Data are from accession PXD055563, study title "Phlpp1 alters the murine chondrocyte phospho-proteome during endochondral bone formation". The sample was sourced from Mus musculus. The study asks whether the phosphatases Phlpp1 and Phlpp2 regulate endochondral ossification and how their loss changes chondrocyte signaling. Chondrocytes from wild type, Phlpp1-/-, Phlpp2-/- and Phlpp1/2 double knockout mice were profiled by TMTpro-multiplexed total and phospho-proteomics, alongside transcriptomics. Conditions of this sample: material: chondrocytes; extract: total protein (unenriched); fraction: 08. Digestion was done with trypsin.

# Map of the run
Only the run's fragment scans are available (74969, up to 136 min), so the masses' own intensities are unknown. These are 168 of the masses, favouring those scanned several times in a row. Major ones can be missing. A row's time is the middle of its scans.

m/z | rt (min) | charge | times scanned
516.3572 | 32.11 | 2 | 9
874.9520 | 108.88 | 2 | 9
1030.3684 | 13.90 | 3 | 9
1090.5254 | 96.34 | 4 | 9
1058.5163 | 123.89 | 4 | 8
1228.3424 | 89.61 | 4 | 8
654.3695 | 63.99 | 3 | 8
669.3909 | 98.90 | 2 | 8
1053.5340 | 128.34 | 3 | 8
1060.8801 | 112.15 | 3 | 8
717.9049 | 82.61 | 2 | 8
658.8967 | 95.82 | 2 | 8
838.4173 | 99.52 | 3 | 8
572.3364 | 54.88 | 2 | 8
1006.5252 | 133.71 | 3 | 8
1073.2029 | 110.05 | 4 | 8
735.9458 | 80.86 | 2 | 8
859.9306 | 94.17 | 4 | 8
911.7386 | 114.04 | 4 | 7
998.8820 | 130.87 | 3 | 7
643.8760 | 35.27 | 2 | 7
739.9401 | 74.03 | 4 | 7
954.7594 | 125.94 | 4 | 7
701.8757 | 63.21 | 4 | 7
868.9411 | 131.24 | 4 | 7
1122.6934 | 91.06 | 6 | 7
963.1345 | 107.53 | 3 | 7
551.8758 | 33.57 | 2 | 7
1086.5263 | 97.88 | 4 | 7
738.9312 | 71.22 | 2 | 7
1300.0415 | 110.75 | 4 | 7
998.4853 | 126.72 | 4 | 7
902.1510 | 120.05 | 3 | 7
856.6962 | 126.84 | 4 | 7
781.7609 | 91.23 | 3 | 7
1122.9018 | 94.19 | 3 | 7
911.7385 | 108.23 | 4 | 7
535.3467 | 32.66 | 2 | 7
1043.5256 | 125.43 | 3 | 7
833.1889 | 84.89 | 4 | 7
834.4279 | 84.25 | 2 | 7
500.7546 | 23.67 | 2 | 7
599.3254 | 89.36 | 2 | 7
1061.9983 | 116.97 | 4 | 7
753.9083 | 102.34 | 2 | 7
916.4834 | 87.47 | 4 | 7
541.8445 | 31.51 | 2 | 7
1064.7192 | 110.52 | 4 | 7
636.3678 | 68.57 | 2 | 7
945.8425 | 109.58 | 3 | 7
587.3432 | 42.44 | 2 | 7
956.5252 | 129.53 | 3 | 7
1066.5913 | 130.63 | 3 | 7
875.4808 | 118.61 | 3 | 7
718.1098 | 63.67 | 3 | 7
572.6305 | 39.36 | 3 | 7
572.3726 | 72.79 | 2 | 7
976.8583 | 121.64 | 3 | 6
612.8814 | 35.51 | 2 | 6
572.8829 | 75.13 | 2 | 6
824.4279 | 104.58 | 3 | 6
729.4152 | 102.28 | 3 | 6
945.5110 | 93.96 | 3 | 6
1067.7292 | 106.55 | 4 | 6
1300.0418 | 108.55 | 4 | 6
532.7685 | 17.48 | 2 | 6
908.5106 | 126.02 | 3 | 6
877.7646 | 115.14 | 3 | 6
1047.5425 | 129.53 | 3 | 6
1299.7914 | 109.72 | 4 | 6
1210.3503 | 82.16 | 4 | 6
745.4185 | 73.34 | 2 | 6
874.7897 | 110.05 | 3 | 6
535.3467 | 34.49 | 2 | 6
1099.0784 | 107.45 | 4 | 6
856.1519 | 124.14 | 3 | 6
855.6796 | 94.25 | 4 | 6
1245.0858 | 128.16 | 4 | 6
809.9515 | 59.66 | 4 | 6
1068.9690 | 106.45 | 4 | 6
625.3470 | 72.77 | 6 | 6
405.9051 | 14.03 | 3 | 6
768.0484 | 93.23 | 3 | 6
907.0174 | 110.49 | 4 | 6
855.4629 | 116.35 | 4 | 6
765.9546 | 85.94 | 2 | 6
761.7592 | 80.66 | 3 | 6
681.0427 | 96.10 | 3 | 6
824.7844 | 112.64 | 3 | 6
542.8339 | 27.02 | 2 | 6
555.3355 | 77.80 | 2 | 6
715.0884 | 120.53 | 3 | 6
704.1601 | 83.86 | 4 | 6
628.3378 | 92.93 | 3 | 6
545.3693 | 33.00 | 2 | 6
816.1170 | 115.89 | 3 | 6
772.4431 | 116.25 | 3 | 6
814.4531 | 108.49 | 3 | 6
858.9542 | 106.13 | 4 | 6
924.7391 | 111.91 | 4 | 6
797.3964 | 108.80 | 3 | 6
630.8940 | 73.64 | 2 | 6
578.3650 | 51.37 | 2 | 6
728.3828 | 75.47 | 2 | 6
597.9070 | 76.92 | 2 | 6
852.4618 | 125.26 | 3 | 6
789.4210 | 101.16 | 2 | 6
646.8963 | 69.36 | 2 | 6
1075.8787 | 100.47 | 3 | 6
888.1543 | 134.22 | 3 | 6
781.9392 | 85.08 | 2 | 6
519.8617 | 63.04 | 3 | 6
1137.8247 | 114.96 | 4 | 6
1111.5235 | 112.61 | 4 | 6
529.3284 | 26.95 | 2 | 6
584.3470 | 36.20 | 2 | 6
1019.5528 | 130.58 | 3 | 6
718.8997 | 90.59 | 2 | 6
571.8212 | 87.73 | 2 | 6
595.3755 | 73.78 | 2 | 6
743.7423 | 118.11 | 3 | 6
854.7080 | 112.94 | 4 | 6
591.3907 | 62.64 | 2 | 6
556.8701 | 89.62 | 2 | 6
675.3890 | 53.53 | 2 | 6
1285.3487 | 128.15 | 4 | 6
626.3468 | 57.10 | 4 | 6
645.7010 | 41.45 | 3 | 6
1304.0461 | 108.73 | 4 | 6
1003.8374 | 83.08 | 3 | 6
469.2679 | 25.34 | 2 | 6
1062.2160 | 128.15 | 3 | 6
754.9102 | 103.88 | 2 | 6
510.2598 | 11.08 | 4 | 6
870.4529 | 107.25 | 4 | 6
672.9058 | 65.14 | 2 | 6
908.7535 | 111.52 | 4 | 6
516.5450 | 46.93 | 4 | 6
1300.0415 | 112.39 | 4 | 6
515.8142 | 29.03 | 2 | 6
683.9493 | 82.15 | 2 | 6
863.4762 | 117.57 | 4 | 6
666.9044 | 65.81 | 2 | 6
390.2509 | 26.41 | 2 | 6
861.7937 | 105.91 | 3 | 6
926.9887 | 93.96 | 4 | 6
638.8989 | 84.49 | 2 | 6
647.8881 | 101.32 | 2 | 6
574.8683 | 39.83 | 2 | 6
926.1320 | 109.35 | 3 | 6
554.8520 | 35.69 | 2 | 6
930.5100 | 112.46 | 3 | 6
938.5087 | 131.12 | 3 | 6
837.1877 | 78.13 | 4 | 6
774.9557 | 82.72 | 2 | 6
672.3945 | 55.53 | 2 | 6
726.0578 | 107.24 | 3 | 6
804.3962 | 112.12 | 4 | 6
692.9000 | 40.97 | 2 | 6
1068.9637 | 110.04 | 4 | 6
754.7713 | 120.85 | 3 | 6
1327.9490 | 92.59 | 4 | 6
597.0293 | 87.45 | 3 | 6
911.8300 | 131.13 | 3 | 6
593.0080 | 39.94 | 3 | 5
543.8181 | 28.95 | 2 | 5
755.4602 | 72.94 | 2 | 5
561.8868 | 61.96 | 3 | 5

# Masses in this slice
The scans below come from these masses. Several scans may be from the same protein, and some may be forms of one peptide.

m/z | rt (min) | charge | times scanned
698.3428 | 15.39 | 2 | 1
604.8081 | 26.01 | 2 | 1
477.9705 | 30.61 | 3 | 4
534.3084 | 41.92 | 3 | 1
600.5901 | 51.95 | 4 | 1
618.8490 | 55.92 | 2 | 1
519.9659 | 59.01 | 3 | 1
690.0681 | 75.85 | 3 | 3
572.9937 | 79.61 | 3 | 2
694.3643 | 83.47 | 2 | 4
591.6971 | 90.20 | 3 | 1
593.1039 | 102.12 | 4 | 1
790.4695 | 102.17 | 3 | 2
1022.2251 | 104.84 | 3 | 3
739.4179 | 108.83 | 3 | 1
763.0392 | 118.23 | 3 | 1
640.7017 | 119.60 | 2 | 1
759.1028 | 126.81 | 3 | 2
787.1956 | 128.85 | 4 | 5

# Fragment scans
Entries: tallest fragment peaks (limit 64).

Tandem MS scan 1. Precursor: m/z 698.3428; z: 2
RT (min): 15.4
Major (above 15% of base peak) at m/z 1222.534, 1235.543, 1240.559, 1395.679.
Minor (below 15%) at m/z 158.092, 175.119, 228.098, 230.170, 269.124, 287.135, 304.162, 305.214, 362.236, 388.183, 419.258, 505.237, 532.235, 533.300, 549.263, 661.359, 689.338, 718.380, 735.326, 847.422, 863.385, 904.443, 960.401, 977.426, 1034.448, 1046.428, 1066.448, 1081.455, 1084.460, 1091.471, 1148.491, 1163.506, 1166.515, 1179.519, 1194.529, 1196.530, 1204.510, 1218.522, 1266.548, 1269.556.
Call: (tmtpro)-GGNQGEGSTER
Confidence: confident, 99%
Annotated peaks:
mz,ion
175.119,y1
304.162,y2
549.263,y5
735.326,y7
863.385,y8
977.426,y9
1034.448,y10
362.236,b1
419.258,b2
533.300,b3
661.359,b4
718.380,b5
847.422,b6
904.443,b7
158.092,y1-NH3
287.135,y2-NH3
388.183,y3-NH3
532.235,y5-NH3
960.401,y9-NH3
689.338,parent-H2O^2
1395.679,parent
305.214,tag ion

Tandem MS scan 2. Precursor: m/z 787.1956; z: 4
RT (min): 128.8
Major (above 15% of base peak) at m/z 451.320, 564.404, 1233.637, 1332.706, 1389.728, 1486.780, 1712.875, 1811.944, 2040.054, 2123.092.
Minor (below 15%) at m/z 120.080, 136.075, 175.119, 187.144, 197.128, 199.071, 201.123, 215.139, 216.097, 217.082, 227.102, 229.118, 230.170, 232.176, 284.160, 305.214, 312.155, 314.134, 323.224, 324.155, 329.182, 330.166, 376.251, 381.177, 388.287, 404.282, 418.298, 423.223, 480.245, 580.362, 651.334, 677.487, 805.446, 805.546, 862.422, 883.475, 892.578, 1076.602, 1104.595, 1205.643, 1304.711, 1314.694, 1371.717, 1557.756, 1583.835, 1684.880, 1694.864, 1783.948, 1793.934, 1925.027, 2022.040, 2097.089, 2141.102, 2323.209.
Call: (tmtpro)-ATGRDEGLEVGPPEVLDTLSQLLK(tmtpro)
Confidence: confident, 99%
Annotated peaks:
mz,ion
451.320,y1
564.404,y2
677.487,y3
805.546,y4
892.578,y5
376.251,b1
805.446,b5
1104.595,b8
1233.637,b9
1332.706,b10
1389.728,b11
1486.780,b12
1583.835,b13
1712.875,b14
1811.944,b15
1925.027,b16
2040.054,b17
2141.102,b18
1314.694,b10-H2O
1371.717,b11-H2O
1694.864,b14-H2O
1793.934,b15-H2O
2022.040,b17-H2O
2123.092,b18-H2O
2323.209,b20-H2O
1076.602,a8
1205.643,a9
1304.711,a10
1684.880,a14
1783.948,a15
187.144,int. TL-CO
197.128,int. TL-H2O
199.071,int. DT-H2O
201.123,int. LS
215.139,int. TL
216.097,int. SQ
217.082,int. DT
227.102,int. PE
229.118,int. EV
312.155,int. LDT-H2O
324.155,int. PPE
329.182,int. LSQ
330.166,int. LDT
381.177,int. GPPE
423.223,int. PPEV
651.334,int. PPEVLD
305.214,tag ion

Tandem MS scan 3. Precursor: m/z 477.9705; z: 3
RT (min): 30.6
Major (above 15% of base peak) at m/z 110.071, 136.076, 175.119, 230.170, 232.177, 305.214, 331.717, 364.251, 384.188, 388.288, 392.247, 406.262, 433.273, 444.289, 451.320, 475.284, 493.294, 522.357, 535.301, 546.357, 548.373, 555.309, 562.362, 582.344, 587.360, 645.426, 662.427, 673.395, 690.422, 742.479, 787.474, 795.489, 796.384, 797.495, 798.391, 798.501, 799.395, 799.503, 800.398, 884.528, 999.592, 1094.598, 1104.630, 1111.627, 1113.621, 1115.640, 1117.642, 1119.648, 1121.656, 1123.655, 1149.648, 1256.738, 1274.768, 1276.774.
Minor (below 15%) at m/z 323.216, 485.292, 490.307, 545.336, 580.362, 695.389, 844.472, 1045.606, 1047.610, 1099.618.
Call: (tmtpro)-RTQPPPK(tmtpro)
Confidence: confident, 98%
Annotated peaks:
mz,ion
451.320,y1
548.373,y2
645.426,y3
323.216,y3^2
742.479,y4
562.362,b2
690.422,b3
787.474,b4
884.528,b5
545.336,b2-NH3
673.395,b3-NH3
662.427,a3
305.214,tag ion

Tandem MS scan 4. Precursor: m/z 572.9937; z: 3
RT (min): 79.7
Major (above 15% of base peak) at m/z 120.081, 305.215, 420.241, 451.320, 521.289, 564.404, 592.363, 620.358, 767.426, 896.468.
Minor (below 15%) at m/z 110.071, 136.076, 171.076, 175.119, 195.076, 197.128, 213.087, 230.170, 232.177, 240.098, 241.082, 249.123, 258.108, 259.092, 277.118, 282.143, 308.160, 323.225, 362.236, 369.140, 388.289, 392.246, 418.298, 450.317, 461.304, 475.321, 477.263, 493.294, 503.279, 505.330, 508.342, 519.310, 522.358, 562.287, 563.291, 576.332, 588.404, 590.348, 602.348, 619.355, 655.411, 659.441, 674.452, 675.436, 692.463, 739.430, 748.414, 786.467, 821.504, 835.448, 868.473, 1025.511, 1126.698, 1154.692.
Call: (tmtpro)-DTVFEEQIK(tmtpro)
Confidence: confident, 99%
Annotated peaks:
mz,ion
451.320,y1
564.404,y2
692.463,y3
821.504,y4
420.241,b1
521.289,b2
620.358,b3
767.426,b4
896.468,b5
1025.511,b6
674.452,y3-H2O
675.436,y3-NH3
503.279,b2-H2O
602.348,b3-H2O
392.246,a1
493.294,a2
592.363,a3
739.430,a4
868.473,a5
240.098,int. EQ-H2O
241.082,int. EE-H2O
249.123,int. FE-CO
258.108,int. EQ
259.092,int. EE
277.118,int. FE
120.081,immonium F
305.215,tag ion

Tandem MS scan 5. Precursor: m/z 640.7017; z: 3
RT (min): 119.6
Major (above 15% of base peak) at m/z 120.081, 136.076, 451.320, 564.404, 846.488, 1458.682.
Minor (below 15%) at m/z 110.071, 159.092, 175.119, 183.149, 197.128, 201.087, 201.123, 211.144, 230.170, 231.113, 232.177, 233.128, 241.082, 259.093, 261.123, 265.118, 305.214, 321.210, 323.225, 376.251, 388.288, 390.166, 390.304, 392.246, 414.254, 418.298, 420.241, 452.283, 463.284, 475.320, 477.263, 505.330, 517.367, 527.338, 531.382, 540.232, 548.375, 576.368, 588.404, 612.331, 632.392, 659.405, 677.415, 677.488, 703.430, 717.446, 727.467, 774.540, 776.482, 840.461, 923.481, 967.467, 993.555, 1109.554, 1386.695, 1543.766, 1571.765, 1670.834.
Call: (tmtpro)-IGIEEFAEYLK(tmtpro)
Confidence: confident, 99%
Annotated peaks:
mz,ion
451.320,y1
564.404,y2
727.467,y3
418.298,b1
475.320,b2
588.404,b3
717.446,b4
846.488,b5
993.555,b6
420.241,y4-NH3^2
390.304,a1
120.081,immonium F
136.076,immonium Y
305.214,tag ion

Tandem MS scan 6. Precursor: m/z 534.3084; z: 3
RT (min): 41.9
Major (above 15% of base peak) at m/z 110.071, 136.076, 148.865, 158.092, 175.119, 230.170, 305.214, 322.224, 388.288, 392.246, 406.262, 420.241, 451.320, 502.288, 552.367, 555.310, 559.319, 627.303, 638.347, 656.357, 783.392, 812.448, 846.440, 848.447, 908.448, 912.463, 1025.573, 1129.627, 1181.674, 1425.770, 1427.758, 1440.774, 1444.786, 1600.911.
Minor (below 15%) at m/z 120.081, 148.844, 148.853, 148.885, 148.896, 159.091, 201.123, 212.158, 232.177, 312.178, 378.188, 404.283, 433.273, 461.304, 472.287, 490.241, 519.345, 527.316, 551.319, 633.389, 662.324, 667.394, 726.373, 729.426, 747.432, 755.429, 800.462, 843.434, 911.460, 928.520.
Call: (tmtpro)-DRPGAAGISPTVR
Confidence: confident, 99%
Annotated peaks:
mz,ion
175.119,y1
472.287,y4
559.319,y5
729.426,y7
800.462,y8
928.520,y10
1025.573,y11
1181.674,y12
420.241,b1
1129.627,b9
158.092,y1-NH3
392.246,a1
1600.911,parent
305.214,tag ion

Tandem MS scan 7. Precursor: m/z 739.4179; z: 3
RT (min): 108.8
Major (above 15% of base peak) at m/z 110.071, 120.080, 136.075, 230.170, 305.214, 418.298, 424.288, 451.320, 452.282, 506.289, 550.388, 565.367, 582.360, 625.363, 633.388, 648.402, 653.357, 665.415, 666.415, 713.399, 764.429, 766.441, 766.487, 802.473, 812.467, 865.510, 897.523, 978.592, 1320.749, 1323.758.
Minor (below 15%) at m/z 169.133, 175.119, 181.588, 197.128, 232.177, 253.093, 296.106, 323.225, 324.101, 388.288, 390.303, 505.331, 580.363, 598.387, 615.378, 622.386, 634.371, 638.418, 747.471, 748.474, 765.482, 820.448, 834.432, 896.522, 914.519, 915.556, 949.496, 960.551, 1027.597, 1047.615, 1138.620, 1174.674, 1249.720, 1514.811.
Call: (tmtpro)-SNFLVLC(cam)YLHDVK(tmtpro)
Confidence: confident, 99%
Annotated peaks:
mz,ion
451.320,y1
550.388,y2
665.415,y3
802.473,y4
915.556,y5
506.289,b2
653.357,b3
766.441,b4
865.510,b5
978.592,b6
1138.620,b7
625.363,a3
253.093,int. HD
296.106,int. C(cam)Y-CO
324.101,int. C(cam)Y
110.071,immonium H
120.080,immonium F
136.075,immonium Y
305.214,tag ion

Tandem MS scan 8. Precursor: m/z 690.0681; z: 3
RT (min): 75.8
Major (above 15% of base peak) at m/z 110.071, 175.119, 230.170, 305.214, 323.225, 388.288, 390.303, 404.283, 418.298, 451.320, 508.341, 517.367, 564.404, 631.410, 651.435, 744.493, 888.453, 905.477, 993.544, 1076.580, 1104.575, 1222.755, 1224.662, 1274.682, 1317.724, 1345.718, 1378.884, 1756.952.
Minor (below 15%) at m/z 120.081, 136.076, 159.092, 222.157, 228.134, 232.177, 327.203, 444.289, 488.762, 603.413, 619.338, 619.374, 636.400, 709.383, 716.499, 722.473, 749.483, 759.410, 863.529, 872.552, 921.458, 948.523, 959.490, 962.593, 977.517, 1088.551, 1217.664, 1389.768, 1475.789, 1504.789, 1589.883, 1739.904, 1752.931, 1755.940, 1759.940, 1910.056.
Call: (tmtpro)-RWEEAQLGAASLK(tmtpro) at M+1
Confidence: confident, 99%
Annotated peaks:
mz,ion
451.320,y1
564.404,y2
651.435,y3
722.473,y4
905.477,b4
488.762,b5^2
1104.575,b6
1217.664,b7
1274.682,b8
1345.718,b9
759.410,b3-NH3
888.453,b4-NH3
959.490,b5-NH3
1076.580,a6
1317.724,a9
159.092,immonium W
305.214,tag ion

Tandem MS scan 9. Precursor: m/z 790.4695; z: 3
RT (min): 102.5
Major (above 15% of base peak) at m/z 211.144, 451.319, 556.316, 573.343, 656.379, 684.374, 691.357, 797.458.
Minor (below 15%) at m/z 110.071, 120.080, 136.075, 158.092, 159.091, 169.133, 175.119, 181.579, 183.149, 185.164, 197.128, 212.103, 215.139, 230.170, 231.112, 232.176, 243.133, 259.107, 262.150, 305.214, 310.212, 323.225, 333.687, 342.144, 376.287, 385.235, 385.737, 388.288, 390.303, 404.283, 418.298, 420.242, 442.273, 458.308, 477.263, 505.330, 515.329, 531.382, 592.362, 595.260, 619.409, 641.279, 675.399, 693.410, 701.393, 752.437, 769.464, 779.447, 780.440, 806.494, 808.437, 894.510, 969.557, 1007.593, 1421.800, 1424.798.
Call: (tmtpro)-ISSTLYQATAPVLTPAK(tmtpro)
Confidence: confident, 99%
Annotated peaks:
mz,ion
451.319,y1
619.409,y3
310.212,y3^2
418.298,b1
505.330,b2
592.362,b3
693.410,b4
806.494,b5
969.557,b6
675.399,b4-H2O
390.303,a1
136.075,immonium Y
305.214,tag ion

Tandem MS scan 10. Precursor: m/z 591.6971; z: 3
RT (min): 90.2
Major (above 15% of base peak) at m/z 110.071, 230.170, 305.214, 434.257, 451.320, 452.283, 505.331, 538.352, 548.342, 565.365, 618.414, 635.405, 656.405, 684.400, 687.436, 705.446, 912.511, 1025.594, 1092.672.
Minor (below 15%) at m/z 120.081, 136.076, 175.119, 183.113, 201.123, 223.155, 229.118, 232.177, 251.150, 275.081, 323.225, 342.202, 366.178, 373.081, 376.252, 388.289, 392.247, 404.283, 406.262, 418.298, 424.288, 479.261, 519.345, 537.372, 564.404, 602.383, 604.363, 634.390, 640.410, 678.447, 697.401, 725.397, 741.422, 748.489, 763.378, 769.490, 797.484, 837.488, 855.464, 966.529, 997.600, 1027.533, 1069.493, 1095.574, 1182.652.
Call: (tmtpro)-ELHIN(deam)LIPSK(tmtpro)
Confidence: confident, 99%
Annotated peaks:
mz,ion
451.320,y1
538.352,y2
635.405,y3
748.489,y4
434.257,b1
684.400,b3
797.484,b4
912.511,b5
1025.594,b6
406.262,a1
519.345,a2
656.405,a3
769.490,a4
997.600,a6
201.123,int. IN(deam)-CO
223.155,int. LH-CO
229.118,int. IN(deam)
251.150,int. LH
342.202,int. IN(deam)L
366.178,int. HIN(deam)
479.261,int. LHIN(deam)
110.071,immonium H
305.214,tag ion

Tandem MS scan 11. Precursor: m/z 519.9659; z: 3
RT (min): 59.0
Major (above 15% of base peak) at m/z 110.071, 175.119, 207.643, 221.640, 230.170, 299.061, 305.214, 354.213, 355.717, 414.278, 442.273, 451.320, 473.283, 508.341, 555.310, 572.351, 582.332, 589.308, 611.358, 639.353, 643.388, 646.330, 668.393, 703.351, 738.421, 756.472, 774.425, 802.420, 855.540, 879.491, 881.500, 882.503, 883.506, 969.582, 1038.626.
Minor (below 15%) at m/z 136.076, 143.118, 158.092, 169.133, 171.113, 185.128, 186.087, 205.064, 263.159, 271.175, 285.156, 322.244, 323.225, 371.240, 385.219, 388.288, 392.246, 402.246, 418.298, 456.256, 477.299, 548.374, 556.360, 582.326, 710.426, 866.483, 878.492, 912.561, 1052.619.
Call: (tmtpro)-HM(ox)GGVLAVANIR
Confidence: confident, 99%
Annotated peaks:
mz,ion
175.119,y1
402.246,y3
473.283,y4
572.351,y5
643.388,y6
756.472,y7
855.540,y8
912.561,y9
969.582,y10
442.273,b1
221.640,b1^2
589.308,b2
646.330,b3
703.351,b4
802.420,b5
158.092,y1-NH3
271.175,y2-NH3
385.219,y3-NH3
456.256,y4-NH3
1052.619,y11-CH4SO
582.332,b3-CH4SO
639.353,b4-CH4SO
738.421,b5-CH4SO
414.278,a1
774.425,a5
143.118,int. AV-CO
171.113,int. AV
185.128,int. LA
186.087,int. AN
205.064,int. M(ox)G
285.156,int. VAN
110.071,immonium H
305.214,tag ion

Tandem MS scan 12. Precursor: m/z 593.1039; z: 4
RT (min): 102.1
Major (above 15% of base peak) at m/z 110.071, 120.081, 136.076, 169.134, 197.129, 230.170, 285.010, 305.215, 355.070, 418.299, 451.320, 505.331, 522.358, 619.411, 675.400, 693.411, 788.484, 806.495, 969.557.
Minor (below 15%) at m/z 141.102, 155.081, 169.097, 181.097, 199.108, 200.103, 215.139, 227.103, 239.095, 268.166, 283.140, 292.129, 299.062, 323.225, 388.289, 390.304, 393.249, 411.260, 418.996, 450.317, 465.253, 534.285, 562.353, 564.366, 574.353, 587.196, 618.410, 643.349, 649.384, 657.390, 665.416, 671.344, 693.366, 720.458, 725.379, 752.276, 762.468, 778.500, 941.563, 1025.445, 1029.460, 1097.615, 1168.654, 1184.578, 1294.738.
Same neutral mass as scan 9, in a different charge state and at about the same time. The peaks in common include scan 9's b1, b2, b4, b5, b6, y1 and y3.
Call: (tmtpro)-ISSTLYQATAPVLTPAK(tmtpro)
Confidence: confident, 99%
Annotated peaks:
mz,ion
451.320,y1
522.358,y2
619.411,y3
720.458,y4
418.299,b1
505.331,b2
693.411,b4
806.495,b5
969.557,b6
1097.615,b7
1168.654,b8
574.353,b3-H2O
675.400,b4-H2O
788.484,b5-H2O
390.304,a1
564.366,a3
665.416,a4
778.500,a5
941.563,a6
141.102,int. AP-CO
169.097,int. AP
169.134,int. PV-CO
181.097,int. TP-H2O
197.129,int. PV
199.108,int. TP
200.103,int. QA
215.139,int. TL
268.166,int. APV
292.129,int. YQ
411.260,int. PVLT
136.076,immonium Y
305.215,tag ion

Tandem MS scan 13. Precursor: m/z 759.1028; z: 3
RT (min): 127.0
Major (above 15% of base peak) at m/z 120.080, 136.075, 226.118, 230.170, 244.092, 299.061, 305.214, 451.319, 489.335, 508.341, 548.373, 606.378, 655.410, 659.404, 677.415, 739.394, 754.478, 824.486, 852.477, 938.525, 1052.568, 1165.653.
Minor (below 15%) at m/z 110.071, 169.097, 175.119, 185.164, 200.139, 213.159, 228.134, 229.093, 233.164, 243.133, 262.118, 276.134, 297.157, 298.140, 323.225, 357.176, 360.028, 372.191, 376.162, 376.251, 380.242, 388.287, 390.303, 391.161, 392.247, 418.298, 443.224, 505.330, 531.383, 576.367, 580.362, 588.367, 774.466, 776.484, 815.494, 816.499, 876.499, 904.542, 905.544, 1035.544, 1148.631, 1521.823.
Call: (tmtpro)-SLTAFNNLENLVFGK(tmtpro)
Confidence: confident, 99%
Annotated peaks:
mz,ion
451.319,y1
508.341,y2
655.410,y3
754.478,y4
392.247,b1
505.330,b2
606.378,b3
677.415,b4
824.486,b5
938.525,b6
1052.568,b7
1165.653,b8
1521.823,b11
588.367,b3-H2O
659.404,b4-H2O
1035.544,b7-NH3
1148.631,b8-NH3
185.164,int. LV-CO
200.139,int. NL-CO
213.159,int. LV
228.134,int. NL
229.093,int. NN
243.133,int. LE
244.092,int. EN
262.118,int. FN
357.176,int. NLE
376.162,int. FNN
120.080,immonium F
305.214,tag ion

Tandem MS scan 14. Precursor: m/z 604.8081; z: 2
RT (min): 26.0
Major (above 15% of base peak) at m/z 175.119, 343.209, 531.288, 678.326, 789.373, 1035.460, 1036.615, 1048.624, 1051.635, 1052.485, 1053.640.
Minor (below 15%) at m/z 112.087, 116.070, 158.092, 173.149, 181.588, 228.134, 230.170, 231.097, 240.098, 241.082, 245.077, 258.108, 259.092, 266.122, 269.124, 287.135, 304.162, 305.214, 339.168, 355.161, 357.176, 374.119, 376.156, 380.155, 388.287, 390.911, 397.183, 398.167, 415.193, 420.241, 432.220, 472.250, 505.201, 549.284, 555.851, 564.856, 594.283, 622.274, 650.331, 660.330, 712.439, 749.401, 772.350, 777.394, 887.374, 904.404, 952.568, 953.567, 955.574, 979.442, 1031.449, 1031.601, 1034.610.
Call: (tmtpro)-DEEVQER
Confidence: confident, 99%
Annotated peaks:
mz,ion
175.119,y1
304.162,y2
432.220,y3
531.288,y4
660.330,y5
789.373,y6
420.241,b1
549.284,b2
678.326,b3
777.394,b4
158.092,y1-NH3
287.135,y2-NH3
415.193,y3-NH3
772.350,y6-NH3
650.331,a3
749.401,a4
339.168,int. EVQ-H2O
357.176,int. EVQ
112.087,immonium R-NH3
305.214,tag ion

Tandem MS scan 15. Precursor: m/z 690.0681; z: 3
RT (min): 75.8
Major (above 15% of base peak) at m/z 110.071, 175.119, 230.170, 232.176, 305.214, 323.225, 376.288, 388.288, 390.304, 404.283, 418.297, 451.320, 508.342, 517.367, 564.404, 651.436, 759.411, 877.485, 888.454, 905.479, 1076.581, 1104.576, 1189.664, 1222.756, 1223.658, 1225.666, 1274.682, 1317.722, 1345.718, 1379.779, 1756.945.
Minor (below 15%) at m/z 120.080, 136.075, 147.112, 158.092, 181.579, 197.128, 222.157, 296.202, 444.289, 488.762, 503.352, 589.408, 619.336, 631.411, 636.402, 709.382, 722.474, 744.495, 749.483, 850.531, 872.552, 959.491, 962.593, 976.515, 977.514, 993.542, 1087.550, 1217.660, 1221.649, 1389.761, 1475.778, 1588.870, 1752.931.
Call: (tmtpro)-RWEEAQLGAASLK(tmtpro) at M+1
Confidence: confident, 99%
Annotated peaks:
mz,ion
451.320,y1
564.404,y2
651.436,y3
722.474,y4
850.531,y6
905.479,b4
976.515,b5
488.762,b5^2
1104.576,b6
1217.660,b7
1274.682,b8
1345.718,b9
1588.870,y12-H2O
759.411,b3-NH3
888.454,b4-NH3
959.491,b5-NH3
1087.550,b6-NH3
877.485,a4
1076.581,a6
1189.664,a7
1317.722,a9
305.214,tag ion
977.514,b5 iso1

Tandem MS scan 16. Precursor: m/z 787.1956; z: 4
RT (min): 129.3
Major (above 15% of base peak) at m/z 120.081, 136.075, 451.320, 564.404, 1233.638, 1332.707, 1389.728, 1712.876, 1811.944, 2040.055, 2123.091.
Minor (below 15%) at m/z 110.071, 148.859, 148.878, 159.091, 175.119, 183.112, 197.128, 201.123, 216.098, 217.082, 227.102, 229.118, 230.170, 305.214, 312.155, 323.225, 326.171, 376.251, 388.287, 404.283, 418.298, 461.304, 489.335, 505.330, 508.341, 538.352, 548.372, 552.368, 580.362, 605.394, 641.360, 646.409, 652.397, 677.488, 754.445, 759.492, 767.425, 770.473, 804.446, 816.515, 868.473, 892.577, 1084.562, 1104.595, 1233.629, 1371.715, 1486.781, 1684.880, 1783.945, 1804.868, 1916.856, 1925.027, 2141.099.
Same precursor as scan 2. The peaks in common include scan 2's b15, b16, b17, b18, y1, y2, y3 and y5.
Call: (tmtpro)-ATGRDEGLEVGPPEVLDTLSQLLK(tmtpro)
Confidence: confident, 99%
Annotated peaks:
mz,ion
451.320,y1
564.404,y2
677.488,y3
892.577,y5
376.251,b1
1104.595,b8
1233.638,b9
1332.707,b10
1389.728,b11
1486.781,b12
1712.876,b14
1811.944,b15
1925.027,b16
2040.055,b17
2141.099,b18
1371.715,b11-H2O
2123.091,b18-H2O
1684.880,a14
1783.945,a15
183.112,int. LS-H2O
201.123,int. LS
216.098,int. SQ
217.082,int. DT
227.102,int. PE
229.118,int. EV
326.171,int. PEV
305.214,tag ion

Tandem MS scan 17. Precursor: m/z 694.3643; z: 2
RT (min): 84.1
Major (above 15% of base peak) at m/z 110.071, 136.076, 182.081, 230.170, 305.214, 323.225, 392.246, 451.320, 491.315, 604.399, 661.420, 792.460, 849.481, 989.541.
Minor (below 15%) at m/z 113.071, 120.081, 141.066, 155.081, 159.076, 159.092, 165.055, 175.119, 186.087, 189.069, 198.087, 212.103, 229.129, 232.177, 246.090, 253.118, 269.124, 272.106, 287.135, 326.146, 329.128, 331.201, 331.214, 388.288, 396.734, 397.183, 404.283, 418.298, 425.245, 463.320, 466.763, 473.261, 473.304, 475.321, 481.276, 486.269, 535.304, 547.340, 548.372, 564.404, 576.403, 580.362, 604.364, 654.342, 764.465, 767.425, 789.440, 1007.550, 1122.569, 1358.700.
Call: (tmtpro)-SVIGMGTGAGAY
Confidence: confident, 99%
Annotated peaks:
mz,ion
182.081,y1
253.118,y2
392.246,b1
491.315,b2
604.399,b3
661.420,b4
792.460,b5
849.481,b6
1007.550,b8
473.304,b2-H2O
989.541,b8-H2O
463.320,a2
576.403,a3
764.465,a5
141.066,int. GT-H2O
159.076,int. GT
186.087,int. GAG
189.069,int. GM
246.090,int. GMG
287.135,int. GTGA
136.076,immonium Y
305.214,tag ion

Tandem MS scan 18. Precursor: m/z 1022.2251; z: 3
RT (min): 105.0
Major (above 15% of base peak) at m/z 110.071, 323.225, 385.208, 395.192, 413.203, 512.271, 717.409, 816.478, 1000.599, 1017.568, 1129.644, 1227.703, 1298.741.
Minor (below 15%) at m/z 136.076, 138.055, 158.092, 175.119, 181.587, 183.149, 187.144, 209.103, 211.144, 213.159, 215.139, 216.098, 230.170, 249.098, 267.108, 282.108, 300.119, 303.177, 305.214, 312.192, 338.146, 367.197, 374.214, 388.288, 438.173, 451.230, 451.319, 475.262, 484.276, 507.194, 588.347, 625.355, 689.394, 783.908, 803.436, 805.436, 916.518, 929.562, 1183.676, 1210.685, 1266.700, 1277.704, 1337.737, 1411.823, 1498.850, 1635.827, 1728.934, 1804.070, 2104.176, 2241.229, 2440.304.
Call: (tmtpro)-ATVAQFNTVTGC(cam)VLGSVLAAPGLAASQR at M+1
Confidence: tentative, 60%
Annotated peaks:
mz,ion
175.119,y1
303.177,y2
1337.737,b10
158.092,y1-NH3
1635.827,b13-H2O
305.214,tag ion

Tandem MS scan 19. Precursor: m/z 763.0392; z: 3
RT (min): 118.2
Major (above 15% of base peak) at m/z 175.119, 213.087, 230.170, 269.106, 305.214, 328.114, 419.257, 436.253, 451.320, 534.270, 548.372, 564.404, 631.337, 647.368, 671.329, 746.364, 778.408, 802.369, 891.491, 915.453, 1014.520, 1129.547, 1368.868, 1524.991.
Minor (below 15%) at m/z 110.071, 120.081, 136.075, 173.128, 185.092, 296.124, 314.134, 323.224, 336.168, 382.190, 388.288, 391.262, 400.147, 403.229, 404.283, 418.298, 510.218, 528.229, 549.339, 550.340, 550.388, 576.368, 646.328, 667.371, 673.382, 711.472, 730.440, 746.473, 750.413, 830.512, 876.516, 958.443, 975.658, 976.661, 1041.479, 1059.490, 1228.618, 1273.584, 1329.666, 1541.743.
Call: (tmtpro)-NPDDPDTVDVIMHMLDR
Confidence: confident, 99%
Annotated peaks:
mz,ion
175.119,y1
403.229,y3
534.270,y4
671.329,y5
336.168,y5^2
802.369,y6
915.453,y7
1014.520,y8
1129.547,y9
1228.618,y10
1329.666,y11
1541.743,y13
419.257,b1
631.337,b3
746.364,b4
958.443,b6
1059.490,b7
1273.584,b9
1041.479,b7-H2O
391.262,a1
185.092,int. PD-CO
213.087,int. PD
269.106,int. MH
296.124,int. PDT-H2O
314.134,int. PDT
328.114,int. PDD
382.190,int. IMH
400.147,int. MHM
528.229,int. PDTVD
110.071,immonium H
305.214,tag ion

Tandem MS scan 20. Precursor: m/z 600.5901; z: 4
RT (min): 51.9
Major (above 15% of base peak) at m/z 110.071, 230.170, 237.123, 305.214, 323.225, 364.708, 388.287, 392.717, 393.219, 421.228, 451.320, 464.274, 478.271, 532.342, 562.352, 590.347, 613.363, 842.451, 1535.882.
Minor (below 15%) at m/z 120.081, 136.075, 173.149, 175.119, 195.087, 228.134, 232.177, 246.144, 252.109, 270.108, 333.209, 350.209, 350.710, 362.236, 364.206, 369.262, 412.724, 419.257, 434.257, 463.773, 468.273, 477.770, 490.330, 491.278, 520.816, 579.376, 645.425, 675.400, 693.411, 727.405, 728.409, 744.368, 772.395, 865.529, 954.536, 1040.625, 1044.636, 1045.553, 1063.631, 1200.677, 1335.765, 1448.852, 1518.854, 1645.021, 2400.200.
Call: unidentified

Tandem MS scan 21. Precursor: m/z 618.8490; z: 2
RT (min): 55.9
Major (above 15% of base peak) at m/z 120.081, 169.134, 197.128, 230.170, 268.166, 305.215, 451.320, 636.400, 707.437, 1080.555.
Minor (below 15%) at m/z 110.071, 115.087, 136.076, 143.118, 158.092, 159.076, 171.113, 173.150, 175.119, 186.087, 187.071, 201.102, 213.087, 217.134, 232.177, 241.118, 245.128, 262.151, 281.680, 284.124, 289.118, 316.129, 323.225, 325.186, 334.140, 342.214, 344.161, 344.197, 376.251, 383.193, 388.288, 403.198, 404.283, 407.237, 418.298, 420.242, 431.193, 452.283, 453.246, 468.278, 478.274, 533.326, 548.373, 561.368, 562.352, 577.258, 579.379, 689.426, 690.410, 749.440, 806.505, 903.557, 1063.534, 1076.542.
Call: DAFPVAGQK(tmtpro)
Confidence: confident, 99%
Annotated peaks:
mz,ion
451.320,y1
579.379,y2
636.400,y3
707.437,y4
806.505,y5
903.557,y6
452.283,y6^2
187.071,b2
334.140,b3
431.193,b4
561.368,y2-H2O
562.352,y2-NH3
689.426,y4-H2O
690.410,y4-NH3
316.129,b3-H2O
159.076,a2
403.198,a4
143.118,int. VA-CO
158.092,int. GQ-CO
169.134,int. PV-CO
171.113,int. VA
186.087,int. GQ
197.128,int. PV
217.134,int. FP-CO
245.128,int. FP
268.166,int. PVA
325.186,int. PVAG
344.197,int. FPV
453.246,int. PVAGQ
120.081,immonium F
305.215,tag ion

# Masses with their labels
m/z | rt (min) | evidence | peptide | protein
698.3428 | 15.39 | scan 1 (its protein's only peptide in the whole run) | (tmtpro)-GGNQGEGSTER | Fads2 (rests on one peptide)
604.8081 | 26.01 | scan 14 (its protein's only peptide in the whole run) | (tmtpro)-DEEVQER | Dxo (rests on one peptide)
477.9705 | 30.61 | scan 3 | (tmtpro)-RTQPPPK(tmtpro) | Ndufa7
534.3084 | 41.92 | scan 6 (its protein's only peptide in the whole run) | (tmtpro)-DRPGAAGISPTVR | Rgl3 (rests on one peptide)
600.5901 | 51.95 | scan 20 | unknown | -
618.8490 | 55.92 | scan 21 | DAFPVAGQK(tmtpro) | Rad23a (or a close relative)
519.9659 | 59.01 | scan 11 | (tmtpro)-HM(ox)GGVLAVANIR | Prep
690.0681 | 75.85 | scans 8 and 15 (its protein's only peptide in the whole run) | (tmtpro)-RWEEAQLGAASLK(tmtpro) at M+1 | Dhx16 (rests on one peptide)
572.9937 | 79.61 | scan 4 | (tmtpro)-DTVFEEQIK(tmtpro) | Myo5a
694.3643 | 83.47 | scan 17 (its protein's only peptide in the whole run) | (tmtpro)-SVIGMGTGAGAY | Ndrg1 (rests on one peptide)
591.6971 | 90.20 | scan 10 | (tmtpro)-ELHIN(deam)LIPSK(tmtpro) | Hsp90aa1
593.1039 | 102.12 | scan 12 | (tmtpro)-ISSTLYQATAPVLTPAK(tmtpro) | Krtcap2
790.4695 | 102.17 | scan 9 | (tmtpro)-ISSTLYQATAPVLTPAK(tmtpro) | Krtcap2
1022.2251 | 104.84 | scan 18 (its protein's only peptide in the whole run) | (tmtpro)-ATVAQFNTVTGC(cam)VLGSVLAAPGLAASQR at M+1 (uncertain) | Rgl3, if the peptide is right (rests on one peptide)
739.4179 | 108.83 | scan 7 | (tmtpro)-SNFLVLC(cam)YLHDVK(tmtpro) | Prep
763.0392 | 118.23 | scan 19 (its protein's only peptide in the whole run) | (tmtpro)-NPDDPDTVDVIMHMLDR | FLG2 of Homo sapiens, a contaminant (rests on one peptide)
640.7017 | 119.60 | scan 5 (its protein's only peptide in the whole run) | (tmtpro)-IGIEEFAEYLK(tmtpro) | Lpcat2 (rests on one peptide)
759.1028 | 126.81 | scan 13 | (tmtpro)-SLTAFNNLENLVFGK(tmtpro) | Krtcap2
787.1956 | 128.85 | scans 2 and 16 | (tmtpro)-ATGRDEGLEVGPPEVLDTLSQLLK(tmtpro) | Myo9b

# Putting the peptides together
- Scans 7 and 11: 2 peptides of Prolyl endopeptidase (Prep, Q9QUR6). These scans cover residues 346-358 and 494-505 of its 710 residues.
- Scans 9, 12 and 13: 2 peptides of Dolichyl-diphosphooligosaccharide--protein glycosyltransferase subunit KCP2 (Krtcap2, Q5RL79). These scans cover residues 51-65 and 111-127 of its 136 residues.